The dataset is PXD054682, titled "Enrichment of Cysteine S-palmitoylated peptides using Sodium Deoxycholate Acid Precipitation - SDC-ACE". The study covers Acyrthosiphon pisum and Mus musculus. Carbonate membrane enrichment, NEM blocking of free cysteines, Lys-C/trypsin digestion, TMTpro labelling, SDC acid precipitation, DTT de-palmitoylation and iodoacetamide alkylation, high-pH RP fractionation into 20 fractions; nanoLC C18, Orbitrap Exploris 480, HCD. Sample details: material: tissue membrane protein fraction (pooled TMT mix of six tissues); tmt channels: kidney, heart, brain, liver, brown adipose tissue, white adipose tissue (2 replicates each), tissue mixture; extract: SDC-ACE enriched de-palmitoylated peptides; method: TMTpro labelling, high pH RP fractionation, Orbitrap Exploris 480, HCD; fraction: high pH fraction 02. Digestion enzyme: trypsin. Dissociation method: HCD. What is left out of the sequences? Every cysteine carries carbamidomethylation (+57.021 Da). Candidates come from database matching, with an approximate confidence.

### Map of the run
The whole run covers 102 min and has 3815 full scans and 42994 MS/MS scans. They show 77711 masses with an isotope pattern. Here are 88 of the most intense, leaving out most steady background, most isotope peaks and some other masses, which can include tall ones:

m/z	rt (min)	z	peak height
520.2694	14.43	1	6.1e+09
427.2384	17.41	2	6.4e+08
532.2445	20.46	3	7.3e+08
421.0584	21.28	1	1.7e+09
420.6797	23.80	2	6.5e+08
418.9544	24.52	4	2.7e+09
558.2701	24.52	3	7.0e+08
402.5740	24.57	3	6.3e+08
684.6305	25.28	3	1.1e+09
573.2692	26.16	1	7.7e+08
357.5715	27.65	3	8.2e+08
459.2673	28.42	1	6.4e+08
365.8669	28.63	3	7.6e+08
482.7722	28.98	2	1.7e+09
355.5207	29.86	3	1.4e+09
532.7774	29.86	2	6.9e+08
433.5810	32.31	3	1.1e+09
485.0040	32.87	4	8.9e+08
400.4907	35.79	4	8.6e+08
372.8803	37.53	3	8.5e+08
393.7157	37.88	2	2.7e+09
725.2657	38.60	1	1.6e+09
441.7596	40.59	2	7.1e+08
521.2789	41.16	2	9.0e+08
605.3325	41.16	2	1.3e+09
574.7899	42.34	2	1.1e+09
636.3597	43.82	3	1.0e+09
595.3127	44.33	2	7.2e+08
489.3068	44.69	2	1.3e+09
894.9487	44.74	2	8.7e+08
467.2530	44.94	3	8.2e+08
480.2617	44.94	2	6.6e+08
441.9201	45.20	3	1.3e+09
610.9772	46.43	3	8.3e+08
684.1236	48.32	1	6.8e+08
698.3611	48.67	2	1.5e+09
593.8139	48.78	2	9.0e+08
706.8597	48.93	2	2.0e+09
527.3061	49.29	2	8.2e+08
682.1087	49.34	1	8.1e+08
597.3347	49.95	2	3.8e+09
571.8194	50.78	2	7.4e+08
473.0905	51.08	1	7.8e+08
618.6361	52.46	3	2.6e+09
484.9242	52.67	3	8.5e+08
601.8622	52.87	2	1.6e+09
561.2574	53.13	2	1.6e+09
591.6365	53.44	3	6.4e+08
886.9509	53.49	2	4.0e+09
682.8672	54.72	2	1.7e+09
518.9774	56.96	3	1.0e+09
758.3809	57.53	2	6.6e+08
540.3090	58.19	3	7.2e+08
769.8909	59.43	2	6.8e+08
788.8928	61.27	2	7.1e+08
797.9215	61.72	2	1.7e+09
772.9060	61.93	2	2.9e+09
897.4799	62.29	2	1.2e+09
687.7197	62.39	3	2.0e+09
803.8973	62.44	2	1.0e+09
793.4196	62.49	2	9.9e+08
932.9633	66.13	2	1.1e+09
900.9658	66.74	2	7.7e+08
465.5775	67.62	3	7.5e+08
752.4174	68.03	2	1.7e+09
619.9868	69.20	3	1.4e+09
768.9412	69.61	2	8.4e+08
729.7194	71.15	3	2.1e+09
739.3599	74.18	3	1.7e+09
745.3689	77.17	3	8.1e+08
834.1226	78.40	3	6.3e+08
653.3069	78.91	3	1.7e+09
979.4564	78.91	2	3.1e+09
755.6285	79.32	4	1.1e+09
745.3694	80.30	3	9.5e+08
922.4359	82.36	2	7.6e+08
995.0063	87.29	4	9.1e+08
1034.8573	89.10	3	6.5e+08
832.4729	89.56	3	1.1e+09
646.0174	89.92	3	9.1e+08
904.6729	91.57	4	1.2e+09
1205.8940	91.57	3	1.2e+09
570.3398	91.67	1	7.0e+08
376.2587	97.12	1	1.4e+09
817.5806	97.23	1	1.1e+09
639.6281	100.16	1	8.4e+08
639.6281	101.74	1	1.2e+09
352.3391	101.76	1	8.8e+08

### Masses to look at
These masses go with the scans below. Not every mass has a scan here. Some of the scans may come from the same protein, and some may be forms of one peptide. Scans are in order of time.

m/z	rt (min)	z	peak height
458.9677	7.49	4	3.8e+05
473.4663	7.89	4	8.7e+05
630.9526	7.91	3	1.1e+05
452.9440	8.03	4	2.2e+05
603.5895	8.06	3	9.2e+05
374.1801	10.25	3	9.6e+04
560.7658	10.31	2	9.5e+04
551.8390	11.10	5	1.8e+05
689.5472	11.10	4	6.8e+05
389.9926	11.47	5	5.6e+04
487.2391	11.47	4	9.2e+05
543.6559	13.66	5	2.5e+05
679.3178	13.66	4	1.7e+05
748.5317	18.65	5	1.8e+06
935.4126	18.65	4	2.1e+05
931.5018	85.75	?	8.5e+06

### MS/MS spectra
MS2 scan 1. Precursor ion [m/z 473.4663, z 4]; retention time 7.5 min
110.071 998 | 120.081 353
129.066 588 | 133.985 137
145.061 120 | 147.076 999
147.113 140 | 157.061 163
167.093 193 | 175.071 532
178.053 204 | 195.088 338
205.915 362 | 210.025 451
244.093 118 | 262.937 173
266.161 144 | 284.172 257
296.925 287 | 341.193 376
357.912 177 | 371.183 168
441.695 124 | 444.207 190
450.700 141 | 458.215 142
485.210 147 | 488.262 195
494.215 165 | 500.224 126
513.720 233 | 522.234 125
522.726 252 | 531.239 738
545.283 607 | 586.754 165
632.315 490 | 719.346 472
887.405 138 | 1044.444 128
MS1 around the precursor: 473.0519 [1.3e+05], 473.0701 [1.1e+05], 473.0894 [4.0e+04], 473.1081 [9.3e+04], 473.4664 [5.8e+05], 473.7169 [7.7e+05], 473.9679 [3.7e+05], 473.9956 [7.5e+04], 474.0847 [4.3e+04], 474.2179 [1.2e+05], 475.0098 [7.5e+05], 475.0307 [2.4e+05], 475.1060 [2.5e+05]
Possible sequences:
  SSSSGRHGSGSGQSSGFGHK, 99%
Source protein: Hornerin (HRNR, Q86YZ3, Homo sapiens), a common contaminant
Peak annotations:
immonium H 110.071
immonium F 120.081
SG internal 145.061
a2 147.076
y1 147.113
b2-H2O 157.061
HG-CO internal 167.093
b2 175.071
HG internal 195.088
b3-H2O 244.093
y2-H2O 266.161
y2 284.172
y3 341.193
b10-H2O^2 441.695
y9-NH3^2 444.207
b10^2 450.700
b11-H2O^2 485.210
y4 488.262
b11^2 494.215
b12-H2O^2 513.720
b12^2 522.726
y5 545.283
b13^2 586.754
y6 632.315
y7 719.346
y9-NH3 887.405
b12 1044.444

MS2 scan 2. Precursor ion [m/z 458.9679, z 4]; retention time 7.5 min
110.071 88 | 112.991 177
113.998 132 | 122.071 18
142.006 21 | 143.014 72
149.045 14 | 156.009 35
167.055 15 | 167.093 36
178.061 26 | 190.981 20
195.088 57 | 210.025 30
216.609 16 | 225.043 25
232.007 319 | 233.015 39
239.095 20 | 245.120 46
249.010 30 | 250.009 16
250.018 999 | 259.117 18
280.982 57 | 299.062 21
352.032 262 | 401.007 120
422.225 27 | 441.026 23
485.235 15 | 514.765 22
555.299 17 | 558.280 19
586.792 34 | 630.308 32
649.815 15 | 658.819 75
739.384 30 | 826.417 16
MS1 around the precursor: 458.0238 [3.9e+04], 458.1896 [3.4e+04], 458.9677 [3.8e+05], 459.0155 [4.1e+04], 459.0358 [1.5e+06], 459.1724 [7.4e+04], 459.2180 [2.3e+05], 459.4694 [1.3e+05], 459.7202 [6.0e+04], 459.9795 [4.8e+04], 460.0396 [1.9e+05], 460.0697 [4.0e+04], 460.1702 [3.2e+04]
Possible sequences:
  GHGQHGSGSGQSPSPSRGR, 90%
Source protein: Hornerin (HRNR, Q86YZ3, Homo sapiens), a common contaminant
Peak annotations:
immonium H 110.071
a2 167.093
b2 195.088
b5^2 259.117
y8^2 422.225
y15^3 485.235
y10^2 514.765
y5-NH3 555.299
y11^2 558.280
y12^2 586.792
y13^2 630.308
y14-H2O^2 649.815
y14^2 658.819
y7-NH3 739.384
y8-NH3 826.417

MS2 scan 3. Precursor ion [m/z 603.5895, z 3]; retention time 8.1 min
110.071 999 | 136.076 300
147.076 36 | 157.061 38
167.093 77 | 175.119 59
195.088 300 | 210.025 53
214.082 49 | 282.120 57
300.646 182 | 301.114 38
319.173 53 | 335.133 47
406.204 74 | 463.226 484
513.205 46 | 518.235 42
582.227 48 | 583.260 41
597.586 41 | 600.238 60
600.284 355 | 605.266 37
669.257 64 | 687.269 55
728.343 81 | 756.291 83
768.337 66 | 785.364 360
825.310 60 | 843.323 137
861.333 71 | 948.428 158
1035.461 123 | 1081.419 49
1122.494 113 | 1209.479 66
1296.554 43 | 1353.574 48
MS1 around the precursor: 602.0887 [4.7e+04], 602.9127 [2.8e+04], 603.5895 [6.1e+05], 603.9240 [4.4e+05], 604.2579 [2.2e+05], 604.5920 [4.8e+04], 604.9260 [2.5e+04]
Possible sequences:
  HGSSSGSSSSYGQHGSGSR, 99%
Source protein: Hornerin (HRNR, Q86YZ3, Homo sapiens), a common contaminant
Peak annotations:
immonium H 110.071
immonium Y 136.076
a2 167.093
y1 175.119
b2 195.088
b3 282.120
y6^2 300.646
y3 319.173
b8-H2O^2 335.133
y4 406.204
y5 463.226
b6 513.205
y10^2 518.235
b7-H2O 582.227
y6-NH3 583.260
p-H2O^3 597.586
b7 600.238
y6 600.284
y12^2 605.266
b8-H2O 669.257
b8 687.269
y7 728.343
b9-H2O 756.291
y8-NH3 768.337
y8 785.364
b10-H2O 843.323
b10 861.333
y9 948.428
y10 1035.461
b12 1081.419
y11 1122.494
b13 1209.479
y13 1296.554
y14 1353.574

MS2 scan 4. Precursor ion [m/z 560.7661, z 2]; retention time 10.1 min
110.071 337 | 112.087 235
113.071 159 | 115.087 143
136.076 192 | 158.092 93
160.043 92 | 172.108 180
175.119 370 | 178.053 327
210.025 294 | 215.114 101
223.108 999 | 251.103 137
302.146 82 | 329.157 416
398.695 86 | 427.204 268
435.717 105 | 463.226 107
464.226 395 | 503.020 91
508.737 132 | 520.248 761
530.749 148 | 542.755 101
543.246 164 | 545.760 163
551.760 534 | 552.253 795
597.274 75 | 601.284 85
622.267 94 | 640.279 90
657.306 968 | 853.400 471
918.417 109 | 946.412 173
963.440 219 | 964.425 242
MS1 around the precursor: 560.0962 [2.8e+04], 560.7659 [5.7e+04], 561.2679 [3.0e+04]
Possible sequences:
  SYGRHGSGSGR, 99%
Source protein: Hornerin (HRNR, Q86YZ3, Homo sapiens), a common contaminant
Peak annotations:
immonium H 110.071
immonium R-NH3 112.087
immonium Y 136.076
y1-NH3 158.092
y1 175.119
y2-NH3 215.114
a2 223.108
b2 251.103
y3-NH3 302.146
y7^2 329.157
y8-NH3^2 398.695
y9-NH3^2 427.204
y9^2 435.717
y5 463.226
b4 464.226
y10-NH3^2 508.737
y6 520.248
p-H2O^2 551.760
p-NH3^2 552.253
b5 601.284
y7-NH3 640.279
y7 657.306
y9-NH3 853.400
a10 918.417
b10 946.412

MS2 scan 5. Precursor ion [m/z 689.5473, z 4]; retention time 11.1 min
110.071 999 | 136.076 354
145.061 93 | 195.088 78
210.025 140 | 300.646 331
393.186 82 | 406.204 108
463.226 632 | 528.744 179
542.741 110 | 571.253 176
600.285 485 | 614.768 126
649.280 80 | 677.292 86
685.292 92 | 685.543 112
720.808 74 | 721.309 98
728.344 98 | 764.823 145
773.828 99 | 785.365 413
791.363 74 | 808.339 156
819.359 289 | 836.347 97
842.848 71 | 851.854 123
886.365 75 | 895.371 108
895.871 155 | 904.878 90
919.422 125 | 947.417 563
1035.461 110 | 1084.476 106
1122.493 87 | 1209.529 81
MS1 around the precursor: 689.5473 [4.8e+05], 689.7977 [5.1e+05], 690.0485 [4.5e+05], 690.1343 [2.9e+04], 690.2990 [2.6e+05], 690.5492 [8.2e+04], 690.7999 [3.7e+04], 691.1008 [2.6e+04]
Relative to scan 3, this peptide measures about 946.41 Da heavier. Shared peaks include that scan's y4, y5, y6, y6^2, y7, y8, y10 and y11.
Possible sequences:
  SGQSSRSEQHGSSSGSSSSYGQHGSGSR, 99%
Source protein: Hornerin (HRNR, Q86YZ3, Homo sapiens), a common contaminant
Peak annotations:
immonium H 110.071
immonium Y 136.076
b2 145.061
HG internal 195.088
y6^2 300.646
y8^2 393.186
y4 406.204
y5 463.226
b10^2 542.741
b11^2 571.253
y6 600.285
b12^2 614.768
b13-H2O^2 649.280
y14^2 677.292
p-NH3^4 685.292
p-NH3^4 M+1 685.543
y15^2 720.808
b15-H2O^2 721.309
y7 728.344
b16-H2O^2 764.823
b16^2 773.828
y8 785.365
a8 791.363
b17-H2O^2 808.339
b8 819.359
y18^2 836.347
b18-H2O^2 851.854
b19-H2O^2 895.371
b19-H2O^2 M+1 895.871
y19^2 904.878
a9 919.422
b9 947.417
y10 1035.461
b10 1084.476
y11 1122.493
y12 1209.529

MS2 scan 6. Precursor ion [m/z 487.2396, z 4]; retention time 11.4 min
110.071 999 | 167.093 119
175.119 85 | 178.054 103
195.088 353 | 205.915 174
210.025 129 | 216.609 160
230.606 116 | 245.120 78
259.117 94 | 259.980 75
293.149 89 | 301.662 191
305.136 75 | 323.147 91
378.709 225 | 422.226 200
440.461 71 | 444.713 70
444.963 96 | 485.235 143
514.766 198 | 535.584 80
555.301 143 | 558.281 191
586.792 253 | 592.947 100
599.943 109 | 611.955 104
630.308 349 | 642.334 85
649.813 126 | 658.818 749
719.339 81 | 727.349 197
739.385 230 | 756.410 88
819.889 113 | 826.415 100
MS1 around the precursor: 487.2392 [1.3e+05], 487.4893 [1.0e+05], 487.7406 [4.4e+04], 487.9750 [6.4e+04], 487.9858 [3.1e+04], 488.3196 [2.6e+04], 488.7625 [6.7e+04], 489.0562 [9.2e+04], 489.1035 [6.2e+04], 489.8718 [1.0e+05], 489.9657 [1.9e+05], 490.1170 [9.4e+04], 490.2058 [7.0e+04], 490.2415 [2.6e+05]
Relative to scan 2, the neutral mass is about 113.09 Da heavier. The peaks in common include that scan's y8^2, y10^2, y11^2, y12^2, y14^2 and y15^3.
Possible sequences:
  LGHGQHGSGSGQSPSPSRGR, 90%
Source protein: Hornerin (HRNR, Q86YZ3, Homo sapiens), a common contaminant
Peak annotations:
immonium H 110.071
GH-CO internal 167.093
y1 175.119
GH internal 195.088
HGQ internal 323.147
y7^2 378.709
y8^2 422.226
y18^4 444.713
y18^4 M+1 444.963
y15^3 485.235
y10^2 514.766
y5-NH3 555.301
y11^2 558.281
y12^2 586.792
b6 630.308
y6-NH3 642.334
y14-H2O^2 649.813
y14^2 658.818
y15^2 727.349
y7-NH3 739.385
y7 756.410
y17^2 819.889
y8-NH3 826.415

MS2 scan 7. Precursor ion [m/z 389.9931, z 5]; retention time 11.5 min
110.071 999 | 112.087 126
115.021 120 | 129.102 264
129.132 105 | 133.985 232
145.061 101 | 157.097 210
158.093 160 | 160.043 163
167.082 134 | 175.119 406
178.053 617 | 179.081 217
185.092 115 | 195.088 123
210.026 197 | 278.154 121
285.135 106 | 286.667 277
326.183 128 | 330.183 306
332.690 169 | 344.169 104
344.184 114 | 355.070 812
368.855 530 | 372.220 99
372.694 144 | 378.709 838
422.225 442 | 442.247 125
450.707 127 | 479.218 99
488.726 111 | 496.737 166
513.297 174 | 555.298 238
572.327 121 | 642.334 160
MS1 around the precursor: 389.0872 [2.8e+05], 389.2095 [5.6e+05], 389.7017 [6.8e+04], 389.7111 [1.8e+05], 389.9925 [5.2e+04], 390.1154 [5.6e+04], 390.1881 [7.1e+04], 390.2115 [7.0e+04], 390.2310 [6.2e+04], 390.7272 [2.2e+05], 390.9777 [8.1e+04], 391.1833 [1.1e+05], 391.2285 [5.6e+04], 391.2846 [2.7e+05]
Same neutral mass as scan 6, at another charge and at about the same time. Recurring here: scan 6's y1, y7^2 and y8^2.
Possible sequences:
  LGHGQHGSGSGQSPSPSRGR, 90%
Source protein: Hornerin (HRNR, Q86YZ3, Homo sapiens), a common contaminant
Peak annotations:
immonium H 110.071
immonium R-NH3 112.087
GS internal 145.061
SP-CO internal 157.097
y1-NH3 158.093
SP-H2O internal 167.082
y1 175.119
SP internal 185.092
GH internal 195.088
y5-NH3^2 278.154
y5^2 286.667
y6^2 330.183
b7^2 344.169
y7^2 378.709
y8^2 422.225
b10-H2O^2 450.707
b11-H2O^2 479.218
y5-NH3 555.298
y5 572.327
y6-NH3 642.334

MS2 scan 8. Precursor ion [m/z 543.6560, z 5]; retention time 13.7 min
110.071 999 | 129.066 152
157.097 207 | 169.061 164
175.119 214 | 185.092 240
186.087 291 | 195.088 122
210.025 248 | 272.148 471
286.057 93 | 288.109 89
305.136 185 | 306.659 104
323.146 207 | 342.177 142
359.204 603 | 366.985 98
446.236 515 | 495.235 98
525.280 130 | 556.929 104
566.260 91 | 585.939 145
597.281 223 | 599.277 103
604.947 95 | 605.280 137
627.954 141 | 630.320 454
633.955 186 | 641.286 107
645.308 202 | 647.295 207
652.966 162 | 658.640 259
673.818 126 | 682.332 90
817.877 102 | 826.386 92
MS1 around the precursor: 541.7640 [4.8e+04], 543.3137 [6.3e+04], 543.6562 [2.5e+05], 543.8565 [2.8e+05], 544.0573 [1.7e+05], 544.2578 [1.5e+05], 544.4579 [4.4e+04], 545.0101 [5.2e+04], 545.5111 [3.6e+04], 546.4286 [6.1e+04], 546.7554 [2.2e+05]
Possible sequences:
  GQHGSGSRQSLGHGQHGSGSGQSPSPSR, 99%
Source protein: Hornerin (HRNR, Q86YZ3, Homo sapiens), a common contaminant
Peak annotations:
immonium H 110.071
SP-CO internal 157.097
b2-NH3 169.061
y1 175.119
SP internal 185.092
b2 186.087
HG internal 195.088
y5^2 272.148
b3-H2O 305.136
y6-H2O^2 306.659
b3 323.146
y3-NH3 342.177
y3 359.204
y4 446.236
y5-H2O 525.280
b17^3 556.929
b18^3 585.939
b19^3 604.947
b19^3 M+1 605.280
y6 630.320
b20^3 633.955
b13^2 645.308
b21^3 652.966
b14^2 673.818

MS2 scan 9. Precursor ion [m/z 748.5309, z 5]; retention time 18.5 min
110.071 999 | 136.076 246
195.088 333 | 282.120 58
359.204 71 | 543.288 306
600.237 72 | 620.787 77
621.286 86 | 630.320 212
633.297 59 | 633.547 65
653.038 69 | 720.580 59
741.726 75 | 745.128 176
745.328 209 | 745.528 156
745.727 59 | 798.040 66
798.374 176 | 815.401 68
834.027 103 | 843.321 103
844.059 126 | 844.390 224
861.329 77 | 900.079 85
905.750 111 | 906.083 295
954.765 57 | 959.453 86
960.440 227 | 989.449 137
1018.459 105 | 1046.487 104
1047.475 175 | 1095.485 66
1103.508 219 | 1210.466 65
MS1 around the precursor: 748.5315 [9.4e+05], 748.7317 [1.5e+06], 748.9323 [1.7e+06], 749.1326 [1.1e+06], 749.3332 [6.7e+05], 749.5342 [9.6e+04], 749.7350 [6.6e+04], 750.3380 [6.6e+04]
Relative to scan 8, this peptide measures about 1024.37 Da heavier. Shared peaks include that scan's y3 and y6. Moved by the same mass: that scan's b2 to 1210.466 (b13 here).
Possible sequences:
  HGSSSGSSSSYGQ(+0.98)HGSGSRQSLGHGQHGSGSGQSPSPSR, 60%
  HGSSSGSSSSYGQHGSGSRQSLGHGQ(+0.98)HGSGSGQSPSPSR, 10%
  HGSSSGSSSSYGQHGSGSRQ(+0.98)SLGHGQHGSGSGQSPSPSR, 10%
These differ only in where the modification sits.
Source protein: Hornerin (HRNR, Q86YZ3, Homo sapiens), a common contaminant, if the peptide is right
Peak annotations, assuming the first:
immonium H 110.071
immonium Y 136.076
b2 195.088
b3 282.120
y3 359.204
y5 543.288
b7 600.237
y13^2 620.787
y13^2 M+1 621.286
y6 630.320
p-NH3^5 745.128
p-NH3^5 M+1 745.328
p-NH3^5 M+2 745.528
p-NH3^5 M+3 745.727
y25^3 798.040
y8-NH3 798.374
y8 815.401
b10-H2O 843.321
b10 861.329
y28^3 905.750
y28^3 M+1 906.083
y10 959.453
y11 1046.487
y12 1103.508
b13 1210.466

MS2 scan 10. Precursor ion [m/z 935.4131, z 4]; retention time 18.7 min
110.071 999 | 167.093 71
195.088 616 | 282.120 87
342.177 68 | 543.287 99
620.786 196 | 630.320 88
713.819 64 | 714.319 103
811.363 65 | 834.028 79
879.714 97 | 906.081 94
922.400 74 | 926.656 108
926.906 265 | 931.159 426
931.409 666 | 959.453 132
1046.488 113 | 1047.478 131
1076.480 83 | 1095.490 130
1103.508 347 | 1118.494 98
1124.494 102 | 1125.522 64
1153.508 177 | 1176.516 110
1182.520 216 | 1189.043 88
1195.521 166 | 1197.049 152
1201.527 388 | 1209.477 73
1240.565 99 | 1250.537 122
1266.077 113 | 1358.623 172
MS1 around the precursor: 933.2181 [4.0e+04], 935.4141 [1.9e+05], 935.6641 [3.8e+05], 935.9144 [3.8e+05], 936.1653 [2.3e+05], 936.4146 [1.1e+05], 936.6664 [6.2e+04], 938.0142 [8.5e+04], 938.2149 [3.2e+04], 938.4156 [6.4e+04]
Relative to scan 3, this peptide measures about 1929.88 Da heavier. The peaks in common include that scan's b2, b3 and b13.
Possible sequences:
  HGSSSGSSSSYGQHGSGSRQSLGHGQ(+0.98)HGSGSGQSPSPSR, 65%
  HGSSSGSSSSYGQHGSGSRQ(+0.98)SLGHGQHGSGSGQSPSPSR, 15%
These differ only in where the modification sits.
Source protein: Hornerin (HRNR, Q86YZ3, Homo sapiens), a common contaminant, if the peptide is right
Peak annotations, assuming the first:
immonium H 110.071
a2 167.093
b2 195.088
b3 282.120
y3-NH3 342.177
y5 543.287
y13^2 620.786
y6 630.320
y15^2 713.819
y15^2 M+1 714.319
p-NH3^4 931.159
p-NH3^4 M+1 931.409
y10 959.453
y11 1046.488
y12 1103.508
b25-H2O^2 1176.516
y25^2 1197.049
b13 1209.477
y13 1240.565

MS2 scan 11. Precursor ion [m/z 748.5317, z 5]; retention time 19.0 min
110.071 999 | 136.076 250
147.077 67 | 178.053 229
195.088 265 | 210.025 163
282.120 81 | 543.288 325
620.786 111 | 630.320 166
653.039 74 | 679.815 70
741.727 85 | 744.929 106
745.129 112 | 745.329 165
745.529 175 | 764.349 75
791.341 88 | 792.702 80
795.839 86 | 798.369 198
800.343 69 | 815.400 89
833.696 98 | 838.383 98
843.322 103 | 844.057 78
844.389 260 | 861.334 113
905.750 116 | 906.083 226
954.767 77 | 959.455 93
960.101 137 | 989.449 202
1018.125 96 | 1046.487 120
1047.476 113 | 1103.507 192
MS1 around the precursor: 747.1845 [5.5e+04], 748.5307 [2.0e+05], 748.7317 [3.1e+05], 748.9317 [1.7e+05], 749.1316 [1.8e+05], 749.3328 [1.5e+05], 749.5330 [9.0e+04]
Possible sequences:
  HGSSSGSSSSYGQHGSGSRQSLGHGQ(+0.98)HGSGSGQSPSPSR, 20%
  HGSSSGSSSSYGQHGSGSRQ(+0.98)SLGHGQHGSGSGQSPSPSR, 20%
  HGSSSGSSSSYGQ(+0.98)HGSGSRQSLGHGQHGSGSGQSPSPSR, 20%
  HGSSSGSSSSYGQHGSGSRQSLGHGQHGSGSGQSPSPSR at M+1, 15%
Source protein: Hornerin (HRNR, Q86YZ3, Homo sapiens), a common contaminant
Peak annotations, assuming the first:
immonium H 110.071
immonium Y 136.076
b2 195.088
b3 282.120
y5 543.288
y13^2 620.786
y6 630.320
p-H2O^5 744.929
p-NH3^5 745.129
p-NH3^5 M+1 745.329
p-NH3^5 M+2 745.529
y25^3 798.369
y8 815.400
b26^3 833.696
b10-H2O 843.322
y26^3 844.057
b10 861.334
y28^3 905.750
y28^3 M+1 906.083
y10 959.455
y29^3 960.101
y31^3 1018.125
y11 1046.487
y12 1103.507

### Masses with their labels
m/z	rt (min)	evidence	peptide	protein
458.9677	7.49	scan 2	GHGQHGSGSGQSPSPSRGR	HRNR of Homo sapiens, a contaminant
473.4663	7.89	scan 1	SSSSGRHGSGSGQSSGFGHK	HRNR of Homo sapiens, a contaminant
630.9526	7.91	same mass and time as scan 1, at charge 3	SSSSGRHGSGSGQSSGFGHK	HRNR of Homo sapiens, a contaminant
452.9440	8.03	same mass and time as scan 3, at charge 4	HGSSSGSSSSYGQHGSGSR	HRNR of Homo sapiens, a contaminant
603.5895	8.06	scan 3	HGSSSGSSSSYGQHGSGSR	HRNR of Homo sapiens, a contaminant
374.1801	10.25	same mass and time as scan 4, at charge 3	SYGRHGSGSGR	HRNR of Homo sapiens, a contaminant
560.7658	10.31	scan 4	SYGRHGSGSGR	HRNR of Homo sapiens, a contaminant
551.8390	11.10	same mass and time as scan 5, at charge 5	SGQSSRSEQHGSSSGSSSSYGQHGSGSR	HRNR of Homo sapiens, a contaminant
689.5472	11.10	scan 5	SGQSSRSEQHGSSSGSSSSYGQHGSGSR	HRNR of Homo sapiens, a contaminant
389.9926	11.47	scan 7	LGHGQHGSGSGQSPSPSRGR	HRNR of Homo sapiens, a contaminant
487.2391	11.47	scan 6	LGHGQHGSGSGQSPSPSRGR	HRNR of Homo sapiens, a contaminant
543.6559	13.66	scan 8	GQHGSGSRQSLGHGQHGSGSGQSPSPSR	HRNR of Homo sapiens, a contaminant
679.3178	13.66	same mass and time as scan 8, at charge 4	GQHGSGSRQSLGHGQHGSGSGQSPSPSR	HRNR of Homo sapiens, a contaminant
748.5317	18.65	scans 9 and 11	HGSSSGSSSSYGQ(+0.98)HGSGSRQSLGHGQHGSGSGQSPSPSR (uncertain)	HRNR of Homo sapiens, a contaminant, if the peptide is right
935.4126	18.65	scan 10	HGSSSGSSSSYGQHGSGSRQSLGHGQ(+0.98)HGSGSGQSPSPSR (uncertain)	HRNR of Homo sapiens, a contaminant, if the peptide is right
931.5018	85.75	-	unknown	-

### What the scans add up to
- Scans 1, 2, 3, 4, 5, 6, 7, 8 and 11: 8 peptides of Hornerin (HRNR, Q86YZ3, Homo sapiens), a common contaminant. These scans cover residues 905-935 and 964-1013 of its 2850 residues. Scans 9 and 10 may belong here too.